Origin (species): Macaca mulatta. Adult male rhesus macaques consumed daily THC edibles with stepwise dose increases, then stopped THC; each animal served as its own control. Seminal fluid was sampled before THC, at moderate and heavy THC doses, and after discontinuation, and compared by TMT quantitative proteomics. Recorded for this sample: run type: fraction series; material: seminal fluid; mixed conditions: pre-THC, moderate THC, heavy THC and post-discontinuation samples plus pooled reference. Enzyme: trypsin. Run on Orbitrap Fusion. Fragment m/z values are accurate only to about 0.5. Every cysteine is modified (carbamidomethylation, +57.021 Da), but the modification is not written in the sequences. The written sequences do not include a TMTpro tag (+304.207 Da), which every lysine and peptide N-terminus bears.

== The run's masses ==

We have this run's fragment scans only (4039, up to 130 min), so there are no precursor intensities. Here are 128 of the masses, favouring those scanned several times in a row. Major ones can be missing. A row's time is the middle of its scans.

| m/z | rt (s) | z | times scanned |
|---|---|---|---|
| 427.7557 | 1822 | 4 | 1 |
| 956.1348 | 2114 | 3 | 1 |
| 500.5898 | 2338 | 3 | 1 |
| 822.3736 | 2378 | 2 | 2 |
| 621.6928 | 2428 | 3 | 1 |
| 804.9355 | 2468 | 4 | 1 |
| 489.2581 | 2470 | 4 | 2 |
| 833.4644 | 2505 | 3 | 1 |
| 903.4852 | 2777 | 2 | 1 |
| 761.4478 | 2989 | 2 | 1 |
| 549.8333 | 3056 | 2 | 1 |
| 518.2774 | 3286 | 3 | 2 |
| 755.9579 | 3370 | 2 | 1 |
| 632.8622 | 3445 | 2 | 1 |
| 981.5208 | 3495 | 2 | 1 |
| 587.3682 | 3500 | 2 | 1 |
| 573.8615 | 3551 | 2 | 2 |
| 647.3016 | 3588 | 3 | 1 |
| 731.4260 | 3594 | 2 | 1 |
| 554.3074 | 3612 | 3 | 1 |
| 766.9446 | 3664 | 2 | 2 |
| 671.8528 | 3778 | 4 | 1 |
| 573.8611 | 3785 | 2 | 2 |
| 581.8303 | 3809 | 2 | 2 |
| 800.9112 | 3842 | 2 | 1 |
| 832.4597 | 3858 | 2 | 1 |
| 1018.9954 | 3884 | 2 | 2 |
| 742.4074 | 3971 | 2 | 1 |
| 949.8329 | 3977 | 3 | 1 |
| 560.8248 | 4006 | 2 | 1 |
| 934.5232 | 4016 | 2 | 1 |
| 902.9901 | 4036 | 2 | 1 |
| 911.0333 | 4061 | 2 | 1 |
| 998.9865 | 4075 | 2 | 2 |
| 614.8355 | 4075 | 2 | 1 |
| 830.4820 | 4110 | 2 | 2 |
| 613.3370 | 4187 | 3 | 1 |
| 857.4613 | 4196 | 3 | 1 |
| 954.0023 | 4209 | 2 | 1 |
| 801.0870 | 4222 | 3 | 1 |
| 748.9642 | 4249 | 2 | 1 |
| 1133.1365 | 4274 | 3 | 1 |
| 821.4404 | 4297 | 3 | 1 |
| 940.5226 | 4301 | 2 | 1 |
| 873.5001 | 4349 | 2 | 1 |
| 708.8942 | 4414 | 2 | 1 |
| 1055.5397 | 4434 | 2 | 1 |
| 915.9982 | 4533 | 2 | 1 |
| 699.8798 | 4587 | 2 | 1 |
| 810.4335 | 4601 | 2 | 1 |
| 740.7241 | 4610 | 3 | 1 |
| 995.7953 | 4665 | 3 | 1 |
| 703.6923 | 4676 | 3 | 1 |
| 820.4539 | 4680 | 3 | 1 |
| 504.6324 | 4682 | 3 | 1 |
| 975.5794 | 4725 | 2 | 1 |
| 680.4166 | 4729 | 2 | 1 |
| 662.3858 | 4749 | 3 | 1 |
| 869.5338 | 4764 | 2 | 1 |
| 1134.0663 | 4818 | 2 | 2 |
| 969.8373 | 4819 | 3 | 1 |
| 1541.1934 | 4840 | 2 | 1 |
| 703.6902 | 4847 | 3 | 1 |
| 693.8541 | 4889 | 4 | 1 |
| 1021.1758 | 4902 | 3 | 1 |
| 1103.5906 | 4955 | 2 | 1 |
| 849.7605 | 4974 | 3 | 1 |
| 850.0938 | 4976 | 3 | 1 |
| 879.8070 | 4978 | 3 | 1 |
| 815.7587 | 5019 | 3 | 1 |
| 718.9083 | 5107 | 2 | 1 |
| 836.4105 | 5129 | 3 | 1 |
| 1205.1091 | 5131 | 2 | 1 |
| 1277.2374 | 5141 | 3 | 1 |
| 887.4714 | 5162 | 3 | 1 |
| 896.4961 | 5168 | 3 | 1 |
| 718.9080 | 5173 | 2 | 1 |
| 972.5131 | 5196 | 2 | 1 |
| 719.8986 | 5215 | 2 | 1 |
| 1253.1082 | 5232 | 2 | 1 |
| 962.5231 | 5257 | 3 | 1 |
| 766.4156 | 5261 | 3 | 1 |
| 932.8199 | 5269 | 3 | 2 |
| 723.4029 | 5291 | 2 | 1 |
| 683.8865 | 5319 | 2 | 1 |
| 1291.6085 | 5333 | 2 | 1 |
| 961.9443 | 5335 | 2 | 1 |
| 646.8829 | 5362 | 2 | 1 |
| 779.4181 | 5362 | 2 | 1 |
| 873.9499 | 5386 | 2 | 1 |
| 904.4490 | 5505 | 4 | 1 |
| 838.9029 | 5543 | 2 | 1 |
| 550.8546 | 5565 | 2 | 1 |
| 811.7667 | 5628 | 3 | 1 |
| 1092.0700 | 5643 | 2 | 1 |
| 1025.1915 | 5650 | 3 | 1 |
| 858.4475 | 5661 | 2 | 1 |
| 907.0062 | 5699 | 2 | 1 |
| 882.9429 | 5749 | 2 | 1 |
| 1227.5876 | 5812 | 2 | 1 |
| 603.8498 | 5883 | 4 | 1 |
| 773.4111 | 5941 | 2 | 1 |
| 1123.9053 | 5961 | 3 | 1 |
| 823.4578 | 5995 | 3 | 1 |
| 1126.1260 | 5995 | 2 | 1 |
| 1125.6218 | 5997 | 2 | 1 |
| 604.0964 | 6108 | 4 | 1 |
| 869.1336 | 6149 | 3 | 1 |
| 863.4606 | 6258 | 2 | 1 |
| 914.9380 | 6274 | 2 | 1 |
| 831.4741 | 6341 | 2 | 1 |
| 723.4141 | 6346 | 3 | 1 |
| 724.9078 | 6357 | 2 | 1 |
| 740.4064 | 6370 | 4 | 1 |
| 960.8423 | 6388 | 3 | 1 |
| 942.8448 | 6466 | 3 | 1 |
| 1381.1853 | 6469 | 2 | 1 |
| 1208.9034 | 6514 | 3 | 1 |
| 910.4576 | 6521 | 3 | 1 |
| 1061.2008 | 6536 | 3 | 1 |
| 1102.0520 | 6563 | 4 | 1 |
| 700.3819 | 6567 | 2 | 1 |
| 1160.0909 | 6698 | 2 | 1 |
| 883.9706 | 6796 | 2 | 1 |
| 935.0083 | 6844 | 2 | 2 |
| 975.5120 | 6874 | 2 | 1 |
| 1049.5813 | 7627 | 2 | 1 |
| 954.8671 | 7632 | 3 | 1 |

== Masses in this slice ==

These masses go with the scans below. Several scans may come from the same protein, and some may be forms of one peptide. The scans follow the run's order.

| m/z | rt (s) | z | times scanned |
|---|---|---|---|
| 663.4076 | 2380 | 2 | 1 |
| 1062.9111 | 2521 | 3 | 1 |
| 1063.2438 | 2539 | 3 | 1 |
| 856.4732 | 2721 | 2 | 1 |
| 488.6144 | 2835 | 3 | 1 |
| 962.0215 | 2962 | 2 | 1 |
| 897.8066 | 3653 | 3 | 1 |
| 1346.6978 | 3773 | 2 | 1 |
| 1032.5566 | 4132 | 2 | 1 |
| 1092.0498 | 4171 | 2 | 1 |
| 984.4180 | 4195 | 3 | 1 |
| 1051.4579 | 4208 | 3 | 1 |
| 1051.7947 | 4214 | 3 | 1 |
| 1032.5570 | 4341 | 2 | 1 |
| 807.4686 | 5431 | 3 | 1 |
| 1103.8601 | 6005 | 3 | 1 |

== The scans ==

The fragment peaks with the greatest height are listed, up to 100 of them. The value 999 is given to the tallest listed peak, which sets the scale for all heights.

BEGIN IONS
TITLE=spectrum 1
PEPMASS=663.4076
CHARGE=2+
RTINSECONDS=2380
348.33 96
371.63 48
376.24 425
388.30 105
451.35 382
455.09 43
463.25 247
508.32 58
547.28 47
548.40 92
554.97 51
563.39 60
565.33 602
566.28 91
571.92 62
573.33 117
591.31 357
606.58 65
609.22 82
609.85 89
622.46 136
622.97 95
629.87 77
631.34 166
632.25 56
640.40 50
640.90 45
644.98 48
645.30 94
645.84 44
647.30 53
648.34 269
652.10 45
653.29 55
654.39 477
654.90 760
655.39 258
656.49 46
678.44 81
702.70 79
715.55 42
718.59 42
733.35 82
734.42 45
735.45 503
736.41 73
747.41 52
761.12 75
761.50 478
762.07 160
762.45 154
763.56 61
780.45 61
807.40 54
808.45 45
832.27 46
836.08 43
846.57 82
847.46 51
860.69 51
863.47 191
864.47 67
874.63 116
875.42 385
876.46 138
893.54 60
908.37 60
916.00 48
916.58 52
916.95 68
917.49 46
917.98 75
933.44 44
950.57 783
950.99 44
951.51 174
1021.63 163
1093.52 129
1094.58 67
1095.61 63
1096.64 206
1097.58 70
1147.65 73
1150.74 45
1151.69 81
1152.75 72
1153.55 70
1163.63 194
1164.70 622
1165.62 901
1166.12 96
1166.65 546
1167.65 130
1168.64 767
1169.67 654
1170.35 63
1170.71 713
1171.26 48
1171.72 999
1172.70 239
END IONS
Peptide matches:
1. ASQGINK	0.99
Source protein: a variant or close relative of IGKV1-25*01 (IGKV1-25, A0AA48P8S7)
Labelled peaks:
y_1: 451.35
y_2: 565.33
y_3: 678.44
y_4: 735.45
y_5: 863.47
y_6: 950.57
b_1: 376.24
b_2: 463.25
b_3: 591.31
b_4: 648.34
b_5: 761.50
b_6: 875.42
y_2-H2O: 547.28
y_2-NH3: 548.40
b_3-H2O: 573.33
b_4-NH3: 631.34
a_1: 348.33
a_3: 563.39
prec-H2O(2+): 654.39
y_2+i: 566.28
b_4-NH3+i: 632.25
y_4+i: 736.41
y_5+i: 864.47
b_6+i: 876.46

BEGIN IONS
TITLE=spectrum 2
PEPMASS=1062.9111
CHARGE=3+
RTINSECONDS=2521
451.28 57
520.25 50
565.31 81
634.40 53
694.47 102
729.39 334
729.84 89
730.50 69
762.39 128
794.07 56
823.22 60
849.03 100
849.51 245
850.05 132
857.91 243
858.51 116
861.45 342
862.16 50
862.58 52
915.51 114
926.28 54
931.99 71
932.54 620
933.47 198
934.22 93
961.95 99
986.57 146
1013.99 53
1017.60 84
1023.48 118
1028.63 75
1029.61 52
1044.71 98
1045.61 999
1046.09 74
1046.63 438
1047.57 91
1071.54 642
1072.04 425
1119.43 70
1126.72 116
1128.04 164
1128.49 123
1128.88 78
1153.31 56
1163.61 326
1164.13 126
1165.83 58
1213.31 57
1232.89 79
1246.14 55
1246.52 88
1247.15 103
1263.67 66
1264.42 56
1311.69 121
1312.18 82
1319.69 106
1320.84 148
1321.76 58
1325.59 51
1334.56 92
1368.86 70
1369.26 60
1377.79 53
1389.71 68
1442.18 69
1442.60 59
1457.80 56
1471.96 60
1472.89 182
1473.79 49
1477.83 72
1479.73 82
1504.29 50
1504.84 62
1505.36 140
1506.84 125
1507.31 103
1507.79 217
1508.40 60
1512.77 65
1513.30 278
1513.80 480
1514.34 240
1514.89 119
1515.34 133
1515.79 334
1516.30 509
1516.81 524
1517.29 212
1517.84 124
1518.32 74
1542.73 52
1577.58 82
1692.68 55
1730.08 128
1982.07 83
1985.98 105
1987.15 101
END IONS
Peptide matches:
1. SQNQVAIPSQDQEHGHKENK	0.99
Source protein: Semenogelin-2 (SEMG2, Q95196)
Labelled peaks:
y_1: 451.28
y_2: 565.31
y_3: 694.47
y_4: 1126.72
y_5: 1263.67
y_6: 1320.84
y_7: 1457.80
y_7(2+): 729.39
y_8(2+): 794.07
y_9(2+): 857.91
y_12(2+): 1023.48
y_13(2+): 1071.54
y_14(2+): 1128.04
y_15(2+): 1163.61
y_16(2+): 1213.31
y_18(2+): 1334.56
b_2: 520.25
b_3: 634.40
b_4: 762.39
b_5: 861.45
b_6: 932.54
b_7: 1045.61
b_11: 1472.89
b_14(2+): 934.22
b_17(2+): 1247.15
b_18(2+): 1311.69
b_19(2+): 1368.86
b_7-NH3: 1028.63
a_7: 1017.60
y_10(2+) or b_6-NH3: 915.51
b_6+i: 933.47
b_7-NH3+i: 1029.61
y_6+i: 1321.76
b_11+i: 1473.79

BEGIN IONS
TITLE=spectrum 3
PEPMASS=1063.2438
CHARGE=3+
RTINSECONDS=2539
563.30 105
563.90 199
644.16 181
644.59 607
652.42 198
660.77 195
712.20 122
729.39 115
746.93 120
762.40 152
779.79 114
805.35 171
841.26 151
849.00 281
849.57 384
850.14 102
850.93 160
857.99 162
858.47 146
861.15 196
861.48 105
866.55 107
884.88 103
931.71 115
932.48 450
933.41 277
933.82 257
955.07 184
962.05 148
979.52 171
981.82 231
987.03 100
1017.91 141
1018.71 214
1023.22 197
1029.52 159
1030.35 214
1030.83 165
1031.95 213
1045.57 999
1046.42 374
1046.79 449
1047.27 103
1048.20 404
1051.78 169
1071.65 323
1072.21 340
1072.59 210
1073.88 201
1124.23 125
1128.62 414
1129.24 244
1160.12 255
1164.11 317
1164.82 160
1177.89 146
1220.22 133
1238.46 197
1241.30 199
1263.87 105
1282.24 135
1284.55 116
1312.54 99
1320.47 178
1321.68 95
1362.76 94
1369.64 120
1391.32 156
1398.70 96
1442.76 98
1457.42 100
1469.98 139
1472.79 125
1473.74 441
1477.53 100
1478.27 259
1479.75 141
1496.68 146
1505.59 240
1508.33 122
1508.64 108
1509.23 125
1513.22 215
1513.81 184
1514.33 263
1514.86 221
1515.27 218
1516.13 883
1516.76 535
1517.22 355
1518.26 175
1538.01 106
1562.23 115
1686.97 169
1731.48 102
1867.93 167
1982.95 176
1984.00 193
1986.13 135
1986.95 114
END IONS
Peptide matches:
1. SQNQVAIPSQDQEHGHKENK as its M+1 isotope	0.85
Source protein: Semenogelin-2 (SEMG2, Q95196)
Labelled peaks:
y_4(2+): 563.90
y_5: 1263.87
y_9(2+): 857.99
y_11(2+): 979.52
y_12(2+): 1023.22
y_13(2+): 1071.65
y_15(2+): 1164.11
y_19(2+): 1398.70
b_4: 762.40
b_5: 861.48
b_6: 932.48
b_7: 1045.57
b_11: 1472.79
b_14(2+): 933.82
b_6+i: 933.41
b_7+i: 1046.42

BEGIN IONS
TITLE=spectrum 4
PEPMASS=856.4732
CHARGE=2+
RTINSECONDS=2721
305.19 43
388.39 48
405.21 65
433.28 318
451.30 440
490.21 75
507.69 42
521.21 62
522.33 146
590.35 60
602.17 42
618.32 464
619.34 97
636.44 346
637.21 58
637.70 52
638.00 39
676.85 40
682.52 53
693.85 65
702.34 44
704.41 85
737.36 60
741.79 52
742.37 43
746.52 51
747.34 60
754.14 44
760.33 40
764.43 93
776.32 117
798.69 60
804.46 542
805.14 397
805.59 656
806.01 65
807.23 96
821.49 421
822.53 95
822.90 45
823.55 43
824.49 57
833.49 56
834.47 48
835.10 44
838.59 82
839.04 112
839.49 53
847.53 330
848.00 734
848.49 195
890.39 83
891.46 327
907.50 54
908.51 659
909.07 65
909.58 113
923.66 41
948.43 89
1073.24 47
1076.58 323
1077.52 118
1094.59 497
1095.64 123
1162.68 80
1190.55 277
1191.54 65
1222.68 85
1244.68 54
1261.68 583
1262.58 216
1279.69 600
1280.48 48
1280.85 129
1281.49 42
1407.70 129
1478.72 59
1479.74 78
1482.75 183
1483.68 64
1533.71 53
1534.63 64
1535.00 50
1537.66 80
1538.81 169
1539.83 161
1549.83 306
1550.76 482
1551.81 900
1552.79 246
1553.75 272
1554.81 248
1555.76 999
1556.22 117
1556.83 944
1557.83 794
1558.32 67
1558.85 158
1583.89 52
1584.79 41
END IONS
Peptide matches:
1. QGQWSGQNAK	0.99
Source protein: Semenogelin-2 (SEMG2, Q95196)
Labelled peaks:
y_1: 451.30
y_2: 522.33
y_3: 636.44
y_4: 764.43
y_5: 821.49
y_6: 908.51
y_7: 1094.59
y_8: 1222.68
y_9: 1279.69
b_1: 433.28
b_2: 490.21
b_3: 618.32
b_4: 804.46
b_5: 891.46
b_6: 948.43
b_7: 1076.58
b_8: 1190.55
b_9: 1261.68
y_4-H2O: 746.52
y_4-NH3: 747.34
b_9-NH3: 1244.68
a_1: 405.21
a_3: 590.35
a_8: 1162.68
prec-H2O(2+): 847.53
y_5+i: 822.53
y_7+i: 1095.64
b_8+i: 1191.54
b_9+i: 1262.58

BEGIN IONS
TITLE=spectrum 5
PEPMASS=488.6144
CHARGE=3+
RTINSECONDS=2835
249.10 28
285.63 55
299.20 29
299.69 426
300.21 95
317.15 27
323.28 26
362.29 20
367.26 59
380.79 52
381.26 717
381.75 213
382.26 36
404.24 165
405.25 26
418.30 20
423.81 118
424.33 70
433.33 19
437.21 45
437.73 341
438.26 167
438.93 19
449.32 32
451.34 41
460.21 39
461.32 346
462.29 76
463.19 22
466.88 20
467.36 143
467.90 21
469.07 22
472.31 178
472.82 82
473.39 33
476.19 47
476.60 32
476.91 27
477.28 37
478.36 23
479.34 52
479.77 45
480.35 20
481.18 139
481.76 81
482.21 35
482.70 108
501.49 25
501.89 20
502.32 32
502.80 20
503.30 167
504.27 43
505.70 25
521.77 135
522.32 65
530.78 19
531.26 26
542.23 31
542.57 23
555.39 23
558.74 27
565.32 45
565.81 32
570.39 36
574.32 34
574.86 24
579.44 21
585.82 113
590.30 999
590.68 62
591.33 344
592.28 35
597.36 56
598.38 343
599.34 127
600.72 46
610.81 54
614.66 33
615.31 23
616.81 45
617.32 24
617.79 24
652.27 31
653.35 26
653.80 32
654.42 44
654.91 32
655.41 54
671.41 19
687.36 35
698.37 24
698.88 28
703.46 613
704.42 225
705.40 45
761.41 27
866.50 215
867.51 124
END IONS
Peptide matches:
1. GVHYISVSAAR	0.99
Source protein: Dystroglycan 1 (DAG1, I0FPJ6)
Labelled peaks:
y_3: 317.15
y_4: 404.24
y_5: 503.30
y_6: 590.30
y_7: 703.46
y_8: 866.50
b_1: 362.29
b_2: 461.32
b_3: 598.38
b_3(2+): 299.69
b_4: 761.41
b_4(2+): 381.26
b_5(2+): 437.73
b_6(2+): 481.18
b_6-H2O(2+): 472.31
b_7-H2O(2+): 521.77
a_2: 433.33
a_3: 570.39
prec-H2O(3+): 482.70
y_4+i: 405.25
b_2+i: 462.29
y_5+i: 504.27
b_3+i: 599.34
y_7+i: 704.42
y_8+i: 867.51

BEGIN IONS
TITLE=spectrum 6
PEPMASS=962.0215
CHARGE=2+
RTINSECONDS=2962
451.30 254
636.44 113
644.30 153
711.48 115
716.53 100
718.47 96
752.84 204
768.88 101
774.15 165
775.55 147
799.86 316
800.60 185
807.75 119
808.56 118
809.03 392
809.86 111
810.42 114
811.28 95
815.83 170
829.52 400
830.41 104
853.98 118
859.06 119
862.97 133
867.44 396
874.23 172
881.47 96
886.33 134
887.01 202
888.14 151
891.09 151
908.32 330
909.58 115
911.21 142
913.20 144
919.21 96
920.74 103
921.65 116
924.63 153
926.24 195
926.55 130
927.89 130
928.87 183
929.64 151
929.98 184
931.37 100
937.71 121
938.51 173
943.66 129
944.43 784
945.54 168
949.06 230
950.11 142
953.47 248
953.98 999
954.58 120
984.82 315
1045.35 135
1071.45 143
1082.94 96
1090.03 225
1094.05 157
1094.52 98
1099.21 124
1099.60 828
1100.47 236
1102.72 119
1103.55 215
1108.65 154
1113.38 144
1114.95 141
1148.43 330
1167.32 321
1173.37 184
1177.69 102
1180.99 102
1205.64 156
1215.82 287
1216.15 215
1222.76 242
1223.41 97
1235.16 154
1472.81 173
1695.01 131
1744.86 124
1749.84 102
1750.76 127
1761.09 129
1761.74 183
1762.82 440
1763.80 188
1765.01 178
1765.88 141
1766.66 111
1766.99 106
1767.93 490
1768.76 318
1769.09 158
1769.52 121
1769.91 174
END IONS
Compared with scan 4, this peptide measures about 211.10 Da heavier. Recurring here: that scan's y_1, y_3, y_6, y_7 and y_8. Shifted by that mass: scan 4's b_1 to 644.30 (b_3 here), b_3 to 829.52 (b_5 here), b_5 to 1102.72 (b_7 here), b_9 to 1472.81 (b_11 here).
Peptide matches:
1. PNQGQWSGQNAK	0.80
Source protein: Semenogelin-2 (SEMG2, Q95196), if the peptide is right
Labelled peaks:
y_1: 451.30
y_3: 636.44
y_6: 908.32
y_7: 1094.52
y_8: 1222.76
b_3: 644.30
b_5: 829.52
b_7: 1102.72
b_11: 1472.81
y_8-NH3: 1205.64
prec-NH3(2+): 953.98
b_5+i: 830.41

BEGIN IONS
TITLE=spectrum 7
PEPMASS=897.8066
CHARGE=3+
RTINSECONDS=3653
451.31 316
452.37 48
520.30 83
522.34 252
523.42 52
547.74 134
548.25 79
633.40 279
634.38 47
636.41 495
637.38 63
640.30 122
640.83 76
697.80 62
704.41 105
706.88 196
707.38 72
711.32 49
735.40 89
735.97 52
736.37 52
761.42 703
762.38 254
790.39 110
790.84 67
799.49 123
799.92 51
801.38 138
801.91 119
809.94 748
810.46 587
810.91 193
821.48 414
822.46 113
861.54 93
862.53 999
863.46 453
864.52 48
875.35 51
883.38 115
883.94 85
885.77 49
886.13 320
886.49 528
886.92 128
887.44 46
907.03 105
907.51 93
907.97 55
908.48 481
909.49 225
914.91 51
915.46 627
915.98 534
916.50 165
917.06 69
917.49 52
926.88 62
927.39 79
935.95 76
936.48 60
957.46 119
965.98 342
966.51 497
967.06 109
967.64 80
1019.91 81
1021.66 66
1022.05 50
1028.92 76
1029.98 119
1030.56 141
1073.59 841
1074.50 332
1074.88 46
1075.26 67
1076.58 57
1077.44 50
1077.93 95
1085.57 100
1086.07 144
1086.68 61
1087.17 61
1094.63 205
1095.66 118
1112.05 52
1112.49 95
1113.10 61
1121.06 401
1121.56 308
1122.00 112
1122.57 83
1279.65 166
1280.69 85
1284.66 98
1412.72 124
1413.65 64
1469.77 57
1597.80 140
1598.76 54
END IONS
Against scan 4, the neutral mass is about 979.47 Da heavier. Shared peaks include scan 4's y_1, y_2, y_3, y_5, y_6, y_7 and y_9. Shifted by that mass: scan 4's b_1 to 1412.72 (b_10 here), b_2 to 1469.77 (b_11 here), b_3 to 1597.80 (b_12 here).
Peptide matches:
1. SQIQTPNPNQGQWSGQNAK	0.99
Source protein: Semenogelin-2 (SEMG2, Q95196)
Labelled peaks:
y_1: 451.31
y_2: 522.34
y_3: 636.41
y_5: 821.48
y_6: 908.48
y_7: 1094.63
y_9: 1279.65
y_9(2+): 640.30
y_10(2+): 704.41
y_12(2+): 809.94
y_14(2+): 915.46
y_15(2+): 965.98
y_16(2+): 1029.98
b_2: 520.30
b_3: 633.40
b_5: 862.53
b_7: 1073.59
b_9: 1284.66
b_10: 1412.72
b_10(2+): 706.88
b_11: 1469.77
b_11(2+): 735.40
b_12: 1597.80
b_12(2+): 799.49
b_14(2+): 935.95
b_17(2+): 1085.57
b_18(2+): 1121.06
b_12-H2O(2+): 790.39
b_18-H2O(2+): 1112.05
b_4 or y_11(2+): 761.42
y_1+i: 452.37
y_2+i: 523.42
b_3+i: 634.38
y_3+i: 637.38
y_5+i: 822.46
b_5+i: 863.46
y_6+i: 909.49
b_7+i: 1074.50
y_7+i: 1095.66
y_9+i: 1280.69
b_10+i: 1413.65
b_12+i: 1598.76

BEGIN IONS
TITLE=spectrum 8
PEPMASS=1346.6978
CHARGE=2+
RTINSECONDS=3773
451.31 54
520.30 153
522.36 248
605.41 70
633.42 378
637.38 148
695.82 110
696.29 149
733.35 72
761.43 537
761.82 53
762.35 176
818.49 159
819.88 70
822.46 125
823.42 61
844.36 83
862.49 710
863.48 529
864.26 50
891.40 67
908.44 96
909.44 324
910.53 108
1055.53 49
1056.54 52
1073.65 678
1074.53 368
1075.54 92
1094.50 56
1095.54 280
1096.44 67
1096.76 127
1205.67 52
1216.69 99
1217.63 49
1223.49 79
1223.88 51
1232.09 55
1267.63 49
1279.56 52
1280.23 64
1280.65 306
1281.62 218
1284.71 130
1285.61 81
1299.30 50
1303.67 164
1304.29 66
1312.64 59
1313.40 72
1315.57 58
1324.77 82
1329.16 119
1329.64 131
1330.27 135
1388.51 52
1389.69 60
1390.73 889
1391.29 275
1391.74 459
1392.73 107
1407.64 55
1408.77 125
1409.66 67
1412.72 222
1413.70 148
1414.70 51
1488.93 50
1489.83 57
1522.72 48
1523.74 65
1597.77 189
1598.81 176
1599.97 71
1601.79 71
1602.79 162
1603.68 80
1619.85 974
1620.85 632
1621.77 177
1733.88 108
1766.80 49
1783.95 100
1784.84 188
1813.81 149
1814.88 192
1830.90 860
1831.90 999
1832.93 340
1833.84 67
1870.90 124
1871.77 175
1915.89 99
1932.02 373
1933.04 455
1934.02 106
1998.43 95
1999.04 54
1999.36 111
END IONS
Relative to scan 7, the neutral mass is about 0.98 Da heavier. Shared peaks include scan 7's b_3, b_5, b_7, b_9, b_10, b_12, y_1 and y_2.
Peptide matches:
1. SQIQTPNPNQGQWSGQN(deam)AK	0.95
Source protein: Semenogelin-2 (SEMG2, Q95196)
Labelled peaks:
y_1: 451.31
y_2: 522.36
y_3: 637.38
y_5: 822.46
y_6: 909.44
y_7: 1095.54
y_8: 1223.49
y_9: 1280.65
y_10: 1408.77
y_11: 1522.72
y_11(2+): 761.82
y_12: 1619.85
y_13: 1733.88
y_14: 1830.90
y_15: 1932.02
b_2: 520.30
b_3: 633.42
b_4: 761.43
b_5: 862.49
b_7: 1073.65
b_9: 1284.71
b_10: 1412.72
b_12: 1597.77
b_13: 1783.95
b_14: 1870.90
y_6-H2O: 891.40
y_8-H2O: 1205.67
y_10-H2O(2+): 695.82
y_12-H2O: 1601.79
y_12-NH3: 1602.79
y_14-NH3: 1813.81
b_5-H2O: 844.36
b_7-H2O: 1055.53
b_7-NH3: 1056.54
b_9-NH3: 1267.63
b_13-NH3: 1766.80
a_3: 605.41
a_4: 733.35
y_5+i: 823.42
y_6+i: 910.53
b_7+i: 1074.53
y_7+i: 1096.44
y_9+i: 1281.62
b_9+i: 1285.61
y_10+i: 1409.66
b_10+i: 1413.70
b_12+i: 1598.81
y_12-NH3+i: 1603.68
y_12+i: 1620.85
y_14-NH3+i: 1814.88
y_14+i: 1831.90
b_14+i: 1871.77
y_15+i: 1933.04

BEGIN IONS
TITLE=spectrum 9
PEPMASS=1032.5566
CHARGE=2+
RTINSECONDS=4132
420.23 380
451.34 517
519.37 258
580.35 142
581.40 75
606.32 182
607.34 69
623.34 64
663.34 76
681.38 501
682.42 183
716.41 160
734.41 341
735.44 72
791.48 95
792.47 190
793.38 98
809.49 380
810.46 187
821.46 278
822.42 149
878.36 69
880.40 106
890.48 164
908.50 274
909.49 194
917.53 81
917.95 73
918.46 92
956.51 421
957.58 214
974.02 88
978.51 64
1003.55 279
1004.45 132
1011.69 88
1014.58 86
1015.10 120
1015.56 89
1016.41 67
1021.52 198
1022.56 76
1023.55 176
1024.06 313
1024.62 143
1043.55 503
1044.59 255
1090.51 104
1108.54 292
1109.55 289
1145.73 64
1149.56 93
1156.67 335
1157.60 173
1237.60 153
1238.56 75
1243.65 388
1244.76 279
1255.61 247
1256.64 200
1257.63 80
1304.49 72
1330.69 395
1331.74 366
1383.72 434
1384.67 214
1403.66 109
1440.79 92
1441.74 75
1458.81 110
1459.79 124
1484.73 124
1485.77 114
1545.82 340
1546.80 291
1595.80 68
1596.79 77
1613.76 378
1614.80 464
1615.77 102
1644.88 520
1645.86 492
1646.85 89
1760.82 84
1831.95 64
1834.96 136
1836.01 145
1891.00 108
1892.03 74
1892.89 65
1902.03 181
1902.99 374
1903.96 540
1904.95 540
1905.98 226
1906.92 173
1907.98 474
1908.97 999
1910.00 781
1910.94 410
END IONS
Peptide matches:
1. DVSQSSLSFQTEK	0.99
Source protein: Semenogelin-2 (SEMG2, Q95196)
Labelled peaks:
y_1: 451.34
y_2: 580.35
y_3: 681.38
y_4: 809.49
y_5: 956.51
y_6: 1043.55
y_7: 1156.67
y_8: 1243.65
y_9: 1330.69
y_10: 1458.81
y_11: 1545.82
y_12: 1644.88
b_1: 420.23
b_2: 519.37
b_3: 606.32
b_4: 734.41
b_5: 821.46
b_6: 908.50
b_7: 1021.52
b_8: 1108.54
b_9: 1255.61
b_10: 1383.72
b_11: 1484.73
b_12: 1613.76
y_3-H2O: 663.34
y_4-H2O: 791.48
y_4-NH3: 792.47
y_10-H2O: 1440.79
b_4-H2O: 716.41
b_6-H2O: 890.48
b_7-H2O: 1003.55
b_8-H2O: 1090.51
b_9-H2O: 1237.60
b_12-H2O: 1595.80
b_12-NH3: 1596.79
prec-H2O(2+): 1023.55
b_3+i: 607.34
y_3+i: 682.42
b_4+i: 735.44
y_4+i: 810.46
b_5+i: 822.42
b_6+i: 909.49
y_5+i: 957.58
b_7-H2O+i: 1004.45
b_7+i: 1022.56
y_6+i: 1044.59
y_7+i: 1157.60
y_8+i: 1244.76
b_9+i: 1256.64
y_9+i: 1331.74
b_10+i: 1384.67
y_10+i: 1459.79
b_11+i: 1485.77
y_11+i: 1546.80
b_12+i: 1614.80
y_12+i: 1645.86

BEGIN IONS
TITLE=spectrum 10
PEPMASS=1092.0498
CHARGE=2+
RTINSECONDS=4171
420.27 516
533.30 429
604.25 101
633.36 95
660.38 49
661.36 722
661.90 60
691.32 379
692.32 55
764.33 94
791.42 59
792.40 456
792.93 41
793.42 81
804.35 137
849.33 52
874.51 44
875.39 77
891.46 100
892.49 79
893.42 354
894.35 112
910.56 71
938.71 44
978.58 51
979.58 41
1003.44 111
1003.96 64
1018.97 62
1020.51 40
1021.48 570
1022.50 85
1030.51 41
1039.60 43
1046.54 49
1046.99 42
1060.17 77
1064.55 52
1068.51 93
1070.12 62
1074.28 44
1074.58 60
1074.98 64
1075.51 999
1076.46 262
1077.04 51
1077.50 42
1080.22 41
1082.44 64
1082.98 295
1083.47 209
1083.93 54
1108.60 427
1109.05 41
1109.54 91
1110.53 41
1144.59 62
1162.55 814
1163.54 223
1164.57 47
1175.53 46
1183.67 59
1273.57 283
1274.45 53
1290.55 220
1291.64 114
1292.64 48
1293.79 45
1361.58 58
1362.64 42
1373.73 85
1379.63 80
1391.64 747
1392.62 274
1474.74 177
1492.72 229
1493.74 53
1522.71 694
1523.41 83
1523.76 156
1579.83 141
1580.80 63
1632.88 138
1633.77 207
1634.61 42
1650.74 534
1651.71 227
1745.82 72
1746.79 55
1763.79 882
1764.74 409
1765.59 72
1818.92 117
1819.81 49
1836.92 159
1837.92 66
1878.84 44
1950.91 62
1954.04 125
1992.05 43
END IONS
Peptide matches:
1. DIQMTQSPSSLSASVGDR	0.99
Source protein: IGKV1-25*01 (IGKV1-25, A0AA48P8S7)
Labelled peaks:
y_6: 604.25
y_7: 691.32
y_8: 804.35
y_9: 891.46
y_10: 978.58
y_11: 1075.51
y_12: 1162.55
y_13: 1290.55
y_14: 1391.64
y_15: 1522.71
y_16: 1650.74
y_17: 1763.79
b_1: 420.27
b_3: 661.36
b_4: 792.40
b_5: 893.42
b_6: 1021.48
b_7: 1108.60
b_9: 1292.64
b_10: 1379.63
b_11: 1492.72
b_12: 1579.83
b_15: 1836.92
y_12-H2O: 1144.59
y_13-NH3: 1273.57
y_14-H2O: 1373.73
y_17-H2O: 1745.82
b_5-H2O: 875.39
b_6-H2O: 1003.44
b_10-H2O: 1361.58
b_11-H2O: 1474.74
b_13-H2O: 1632.88
b_15-H2O: 1818.92
b_17-NH3: 1992.05
a_3: 633.36
a_4: 764.33
b_2 or y_5: 533.30
b_13-NH3 or y_16-NH3: 1633.77
prec-H2O(2+): 1082.98
y_7+i: 692.32
b_5+i: 894.35
b_6+i: 1022.50
y_11+i: 1076.46
y_12+i: 1163.54
y_13-NH3+i: 1274.45
y_13+i: 1291.64
b_9+i: 1293.79
y_14+i: 1392.62
b_11+i: 1493.74
b_12+i: 1580.80
y_16+i: 1651.71
y_17+i: 1764.74
b_15+i: 1837.92

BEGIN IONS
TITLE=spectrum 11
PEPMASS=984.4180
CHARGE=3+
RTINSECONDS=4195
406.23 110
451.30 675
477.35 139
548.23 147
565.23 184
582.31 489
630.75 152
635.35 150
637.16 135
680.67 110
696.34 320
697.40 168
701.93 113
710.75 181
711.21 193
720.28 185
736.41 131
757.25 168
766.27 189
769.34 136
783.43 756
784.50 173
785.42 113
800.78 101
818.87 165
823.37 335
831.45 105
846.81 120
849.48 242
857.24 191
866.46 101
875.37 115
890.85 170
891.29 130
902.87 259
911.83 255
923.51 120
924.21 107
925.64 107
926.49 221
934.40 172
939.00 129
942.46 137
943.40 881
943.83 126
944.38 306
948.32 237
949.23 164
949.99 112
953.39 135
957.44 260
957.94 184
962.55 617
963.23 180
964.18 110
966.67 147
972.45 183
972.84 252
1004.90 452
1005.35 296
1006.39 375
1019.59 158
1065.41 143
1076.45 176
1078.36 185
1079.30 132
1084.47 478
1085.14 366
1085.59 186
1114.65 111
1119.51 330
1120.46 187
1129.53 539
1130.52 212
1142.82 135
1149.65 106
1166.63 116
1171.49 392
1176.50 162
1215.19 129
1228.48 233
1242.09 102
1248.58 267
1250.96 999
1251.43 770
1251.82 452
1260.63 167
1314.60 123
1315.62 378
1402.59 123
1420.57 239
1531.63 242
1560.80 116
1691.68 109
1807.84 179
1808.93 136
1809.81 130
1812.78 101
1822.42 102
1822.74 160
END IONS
Peptide matches:
1. TACGECTSGSSECMWCSNMK	0.99
Source protein: Attractin (ATRN, F6X837)
Labelled peaks:
y_1: 451.30
y_2: 582.31
y_3: 696.34
y_4: 783.43
y_5: 943.40
y_6: 1129.53
y_7: 1260.63
y_7(2+): 630.75
y_8: 1420.57
y_8(2+): 710.75
y_10(2+): 818.87
y_12(2+): 890.85
y_13(2+): 934.40
y_15(2+): 1065.41
b_1: 406.23
b_2: 477.35
b_5: 823.37
b_7: 1084.47
b_8: 1171.49
b_9: 1228.48
b_10: 1315.62
b_11: 1402.59
b_11(2+): 701.93
b_12: 1531.63
b_12(2+): 766.27
b_13: 1691.68
b_13(2+): 846.81
b_14: 1822.74
b_14(2+): 911.83
b_15(2+): 1004.90
b_16(2+): 1085.14
b_19(2+): 1250.96
b_14-H2O(2+): 902.87
b_17-H2O(2+): 1119.51
b_18-H2O(2+): 1176.50
b_19-H2O(2+): 1242.09
y_6(2+) or y_2-NH3: 565.23
y_3+i: 697.40
y_4+i: 784.50
y_6+i: 1130.52

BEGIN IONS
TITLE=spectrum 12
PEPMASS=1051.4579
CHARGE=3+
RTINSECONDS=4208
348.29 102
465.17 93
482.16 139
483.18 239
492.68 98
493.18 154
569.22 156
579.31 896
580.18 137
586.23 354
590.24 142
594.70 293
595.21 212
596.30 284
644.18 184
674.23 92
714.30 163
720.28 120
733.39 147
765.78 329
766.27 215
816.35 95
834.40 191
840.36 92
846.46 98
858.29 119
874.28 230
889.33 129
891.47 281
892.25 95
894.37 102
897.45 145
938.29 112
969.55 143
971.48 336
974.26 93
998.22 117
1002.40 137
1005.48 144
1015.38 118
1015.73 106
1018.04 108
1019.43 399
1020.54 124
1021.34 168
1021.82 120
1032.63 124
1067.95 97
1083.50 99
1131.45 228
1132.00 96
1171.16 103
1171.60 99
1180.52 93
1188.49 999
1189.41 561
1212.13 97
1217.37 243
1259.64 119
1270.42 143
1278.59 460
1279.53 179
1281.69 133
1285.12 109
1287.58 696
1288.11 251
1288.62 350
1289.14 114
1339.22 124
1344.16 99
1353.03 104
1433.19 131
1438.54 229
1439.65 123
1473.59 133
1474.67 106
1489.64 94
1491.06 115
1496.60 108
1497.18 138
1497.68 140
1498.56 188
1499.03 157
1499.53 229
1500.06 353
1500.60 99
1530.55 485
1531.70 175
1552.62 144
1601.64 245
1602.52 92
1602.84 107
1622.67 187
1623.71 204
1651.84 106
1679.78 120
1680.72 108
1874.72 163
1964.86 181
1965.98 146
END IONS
Peptide matches:
1. CNPGTGQCVCLAGWVGEQCQHCGGR	0.99
Source protein: Attractin (ATRN, F6X837)
Labelled peaks:
y_5: 586.23
y_6: 714.30
y_7: 874.28
y_8: 1002.40
y_9: 1131.45
y_10: 1188.49
y_10(2+): 594.70
y_12: 1473.59
y_13: 1530.55
y_13(2+): 765.78
y_14: 1601.64
y_16: 1874.72
b_1: 465.17
b_2: 579.31
b_4: 733.39
b_5: 834.40
b_6: 891.47
b_7: 1019.43
b_9: 1278.59
b_10: 1438.54
b_12: 1622.67
b_13: 1679.78
b_13(2+): 840.36
b_15: 1964.86
b_24(2+): 1489.64
y_5-NH3: 569.22
b_5-H2O: 816.35
y_11 or y_23(2+): 1287.58
b_2+i: 580.18
b_7+i: 1020.54
y_10+i: 1189.41
b_9+i: 1279.53
b_10+i: 1439.65
y_12+i: 1474.67
y_13+i: 1531.70
y_14+i: 1602.52
b_12+i: 1623.71
b_13+i: 1680.72
b_15+i: 1965.98

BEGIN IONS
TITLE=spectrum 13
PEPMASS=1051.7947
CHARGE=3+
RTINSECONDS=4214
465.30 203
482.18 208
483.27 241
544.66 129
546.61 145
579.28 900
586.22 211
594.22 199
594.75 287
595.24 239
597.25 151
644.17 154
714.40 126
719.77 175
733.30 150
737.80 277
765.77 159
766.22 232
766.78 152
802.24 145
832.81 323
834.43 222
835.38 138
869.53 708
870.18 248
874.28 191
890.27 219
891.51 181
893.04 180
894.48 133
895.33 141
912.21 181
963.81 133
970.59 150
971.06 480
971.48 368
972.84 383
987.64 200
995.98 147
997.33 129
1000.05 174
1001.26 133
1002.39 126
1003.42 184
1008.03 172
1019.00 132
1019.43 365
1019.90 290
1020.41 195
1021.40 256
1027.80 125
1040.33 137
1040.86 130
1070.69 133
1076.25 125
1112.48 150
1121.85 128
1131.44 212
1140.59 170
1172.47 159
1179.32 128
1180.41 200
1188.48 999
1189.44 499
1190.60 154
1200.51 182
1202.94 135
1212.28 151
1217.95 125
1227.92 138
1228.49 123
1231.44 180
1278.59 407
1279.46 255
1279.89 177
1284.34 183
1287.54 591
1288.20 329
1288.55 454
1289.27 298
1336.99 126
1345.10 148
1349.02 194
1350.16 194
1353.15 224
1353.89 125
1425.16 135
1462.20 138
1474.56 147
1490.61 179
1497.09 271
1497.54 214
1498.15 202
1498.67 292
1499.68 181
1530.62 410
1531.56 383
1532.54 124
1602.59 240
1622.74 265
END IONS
Compared with scan 12, the neutral mass is about 1.01 Da heavier. The peaks in common include that scan's b_5, b_7, b_9, b_12, y_5, y_6, y_7 and y_13(2+).
Peptide matches:
1. CNPGTGQCVCLAGWVGEQ(deam)CQHCGGR	0.50
2. CNPGTGQCVCLAGWVGEQCQHCGGR as its M+1 isotope	0.30
A deamidated peptide is hard to tell from a heavier isotope of the unmodified one.
Source protein: Attractin (ATRN, F6X837), if the peptide is right
Labelled peaks (top candidate):
y_5: 586.22
y_6: 714.40
y_7: 874.28
y_8: 1003.42
y_10: 1189.44
y_10(2+): 595.24
y_12: 1474.56
y_12(2+): 737.80
y_13(2+): 766.22
y_14: 1602.59
y_23(2+): 1288.20
y_24(2+): 1345.10
b_1: 465.30
b_2: 579.28
b_4: 733.30
b_5: 834.43
b_7: 1019.43
b_9: 1278.59
b_12: 1622.74
b_17(2+): 1076.25
b_18(2+): 1140.59
b_21(2+): 1353.15
b_24(2+): 1490.61
y_10-NH3: 1172.47
b_5+i: 835.38
y_10+i: 1190.60
b_9+i: 1279.46

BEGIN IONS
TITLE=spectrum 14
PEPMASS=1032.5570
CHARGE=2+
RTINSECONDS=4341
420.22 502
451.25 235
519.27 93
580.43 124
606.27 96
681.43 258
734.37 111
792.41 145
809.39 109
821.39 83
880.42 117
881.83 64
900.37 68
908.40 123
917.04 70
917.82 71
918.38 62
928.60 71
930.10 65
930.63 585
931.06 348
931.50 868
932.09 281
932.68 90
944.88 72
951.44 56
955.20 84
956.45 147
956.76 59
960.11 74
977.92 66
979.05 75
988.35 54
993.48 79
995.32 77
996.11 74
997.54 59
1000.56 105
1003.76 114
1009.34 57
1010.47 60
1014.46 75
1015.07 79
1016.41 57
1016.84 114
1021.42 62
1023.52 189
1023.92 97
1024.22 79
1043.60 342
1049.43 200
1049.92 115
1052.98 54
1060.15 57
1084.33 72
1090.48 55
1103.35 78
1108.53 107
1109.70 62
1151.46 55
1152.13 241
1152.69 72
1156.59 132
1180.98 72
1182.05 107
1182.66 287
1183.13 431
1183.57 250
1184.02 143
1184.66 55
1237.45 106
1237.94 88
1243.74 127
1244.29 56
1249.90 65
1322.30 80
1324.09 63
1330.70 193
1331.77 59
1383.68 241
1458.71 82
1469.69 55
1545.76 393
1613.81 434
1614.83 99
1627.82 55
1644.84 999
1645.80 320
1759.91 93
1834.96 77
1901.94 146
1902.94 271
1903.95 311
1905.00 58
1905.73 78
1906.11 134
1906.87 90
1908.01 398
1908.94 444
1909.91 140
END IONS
Same precursor as scan 9, but 3 min later. The peaks in common include scan 9's y_5, y_6, y_7, y_8, y_9, y_10, y_11 and y_12.
Peptide matches:
1. DVSQSSLSFQTEK	0.99
Source protein: Semenogelin-2 (SEMG2, Q95196)
Labelled peaks:
y_1: 451.25
y_2: 580.43
y_3: 681.43
y_4: 809.39
y_5: 956.45
y_6: 1043.60
y_7: 1156.59
y_8: 1243.74
y_9: 1330.70
y_10: 1458.71
y_11: 1545.76
y_12: 1644.84
b_1: 420.22
b_2: 519.27
b_3: 606.27
b_4: 734.37
b_5: 821.39
b_6: 908.40
b_7: 1021.42
b_8: 1108.53
b_10: 1383.68
b_12: 1613.81
y_4-NH3: 792.41
y_12-NH3: 1627.82
b_8-H2O: 1090.48
a_6: 880.42
a_7: 993.48
prec-H2O(2+): 1023.52
b_8+i: 1109.70
y_9+i: 1331.77
b_12+i: 1614.83
y_12+i: 1645.80

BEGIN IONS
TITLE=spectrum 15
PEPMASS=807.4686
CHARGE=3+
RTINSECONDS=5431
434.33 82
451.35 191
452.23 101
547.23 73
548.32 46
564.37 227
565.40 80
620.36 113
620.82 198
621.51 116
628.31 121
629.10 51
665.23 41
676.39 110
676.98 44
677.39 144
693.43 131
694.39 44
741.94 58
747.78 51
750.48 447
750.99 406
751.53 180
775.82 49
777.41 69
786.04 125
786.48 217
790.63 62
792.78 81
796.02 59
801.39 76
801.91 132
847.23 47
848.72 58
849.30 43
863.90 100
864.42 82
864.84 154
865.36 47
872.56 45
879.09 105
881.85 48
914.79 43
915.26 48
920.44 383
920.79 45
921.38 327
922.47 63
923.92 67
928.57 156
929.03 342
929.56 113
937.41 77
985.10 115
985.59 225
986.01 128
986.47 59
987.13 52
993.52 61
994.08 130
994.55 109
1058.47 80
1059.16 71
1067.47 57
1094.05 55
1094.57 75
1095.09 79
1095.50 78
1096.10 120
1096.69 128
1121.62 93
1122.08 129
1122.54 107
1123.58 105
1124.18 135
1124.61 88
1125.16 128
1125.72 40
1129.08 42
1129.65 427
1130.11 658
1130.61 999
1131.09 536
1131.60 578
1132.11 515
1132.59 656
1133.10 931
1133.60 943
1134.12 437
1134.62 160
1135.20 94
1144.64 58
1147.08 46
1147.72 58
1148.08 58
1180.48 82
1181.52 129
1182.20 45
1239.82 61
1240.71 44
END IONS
Peptide matches:
1. ELEEDFIKNELK as its M+1 isotope	0.65
2. ELEEDFIKN(deam)ELK	0.20
A deamidated peptide is hard to tell from a heavier isotope of the unmodified one.
Source protein: Coactosin-like protein (COTL1, F7F1L7)
Labelled peaks (top candidate):
y_1: 451.35
y_2: 564.37
y_3: 693.43
y_5: 1239.82
y_5(2+): 620.36
y_6(2+): 677.39
y_7(2+): 750.48
y_9(2+): 872.56
y_11(2+): 993.52
b_2: 547.23
b_3: 676.39
b_5: 920.44
b_6: 1067.47
b_7: 1180.48
b_1 or y_1-NH3: 434.33
y_2+i: 565.40
y_3+i: 694.39
y_5+i: 1240.71

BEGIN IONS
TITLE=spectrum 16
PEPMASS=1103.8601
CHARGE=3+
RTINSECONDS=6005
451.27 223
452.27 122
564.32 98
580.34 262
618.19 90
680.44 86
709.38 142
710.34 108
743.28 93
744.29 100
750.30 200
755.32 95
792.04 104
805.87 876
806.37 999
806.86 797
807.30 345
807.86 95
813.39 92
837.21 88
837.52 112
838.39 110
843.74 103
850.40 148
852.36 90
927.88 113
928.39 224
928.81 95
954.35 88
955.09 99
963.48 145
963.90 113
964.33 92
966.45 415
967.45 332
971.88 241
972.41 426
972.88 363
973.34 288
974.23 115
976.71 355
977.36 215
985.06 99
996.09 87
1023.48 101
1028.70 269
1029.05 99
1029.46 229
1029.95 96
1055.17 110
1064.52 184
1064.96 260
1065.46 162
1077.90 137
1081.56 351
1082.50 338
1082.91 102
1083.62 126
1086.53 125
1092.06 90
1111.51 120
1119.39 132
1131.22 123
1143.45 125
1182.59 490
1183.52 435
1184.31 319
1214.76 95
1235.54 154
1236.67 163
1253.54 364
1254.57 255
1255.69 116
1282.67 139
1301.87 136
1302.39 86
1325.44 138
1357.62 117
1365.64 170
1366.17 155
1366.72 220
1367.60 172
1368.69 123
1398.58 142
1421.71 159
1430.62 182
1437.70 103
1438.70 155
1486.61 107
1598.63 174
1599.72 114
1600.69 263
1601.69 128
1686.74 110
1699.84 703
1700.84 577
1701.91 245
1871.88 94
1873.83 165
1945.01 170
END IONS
Peptide matches:
1. CVWDTGSSQ(deam)CISWALATDEQEEK	0.40
2. CVWDTGSSQCISWALATDEQEEK as its M+1 isotope	0.20
3. CVWDTGSSQCISWALATDEQ(deam)EEK	0.20
Source protein: Attractin (ATRN, F6X837), if the peptide is right
Labelled peaks (top candidate):
y_1: 451.27
y_2: 580.34
y_3: 709.38
y_4: 837.52
y_6: 1081.56
y_7: 1182.59
y_8: 1253.54
y_9: 1366.72
y_10: 1437.70
b_2: 564.32
b_3: 750.30
b_6: 1023.48
b_10: 1486.61
b_12: 1686.74
b_14(2+): 972.41
b_15(2+): 1029.05
b_16(2+): 1064.96
b_21(2+): 1365.64
b_22(2+): 1430.62
y_8-H2O: 1235.54
b_13-H2O(2+): 927.88
b_14-H2O(2+): 963.48
y_5 or b_5: 966.45
y_7+i: 1183.52
y_8+i: 1254.57
y_9+i: 1367.60

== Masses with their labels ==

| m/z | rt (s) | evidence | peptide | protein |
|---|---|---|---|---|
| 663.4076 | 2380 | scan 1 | ASQGINK | a variant or close relative of IGKV1-25 |
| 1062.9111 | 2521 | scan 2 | SQNQVAIPSQDQEHGHKENK | SEMG2 |
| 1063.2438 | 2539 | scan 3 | SQNQVAIPSQDQEHGHKENK as its M+1 isotope | SEMG2 |
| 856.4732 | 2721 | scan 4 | QGQWSGQNAK | SEMG2 |
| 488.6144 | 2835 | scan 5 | GVHYISVSAAR | DAG1 |
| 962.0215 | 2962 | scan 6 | PNQGQWSGQNAK (uncertain) | SEMG2, if the peptide is right |
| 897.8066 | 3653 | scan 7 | SQIQTPNPNQGQWSGQNAK | SEMG2 |
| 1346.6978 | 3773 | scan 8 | SQIQTPNPNQGQWSGQN(deam)AK | SEMG2 |
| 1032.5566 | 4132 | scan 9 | DVSQSSLSFQTEK | SEMG2 |
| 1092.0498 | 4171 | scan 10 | DIQMTQSPSSLSASVGDR | IGKV1-25 |
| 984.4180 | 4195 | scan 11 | TACGECTSGSSECMWCSNMK | ATRN |
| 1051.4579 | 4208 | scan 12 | CNPGTGQCVCLAGWVGEQCQHCGGR | ATRN |
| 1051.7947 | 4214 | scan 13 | CNPGTGQCVCLAGWVGEQ(deam)CQHCGGR (uncertain) | ATRN, if the peptide is right |
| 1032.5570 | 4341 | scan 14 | DVSQSSLSFQTEK | SEMG2 |
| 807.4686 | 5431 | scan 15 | ELEEDFIKNELK as its M+1 isotope (uncertain) | COTL1 |
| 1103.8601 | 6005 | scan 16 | CVWDTGSSQ(deam)CISWALATDEQEEK (only a guess) | ATRN, if the peptide is right |

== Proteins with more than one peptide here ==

- Scans 1 and 10: 2 peptides of IGKV1-25*01 (IGKV1-25, A0AA48P8S7) or of its close relatives.
- Scans 2, 3, 4, 7, 8, 9 and 14: 4 peptides of Semenogelin-2 (SEMG2, Q95196). These scans cover residues 510-529, 612-624 and 630-648 of its 706 residues. Scan 6 may belong here too.
- Scans 11 and 12: 2 peptides of Attractin (ATRN, F6X837). These scans cover residues 112-136 and 938-957 of its 1430 residues. Scans 13 and 16 may belong here too.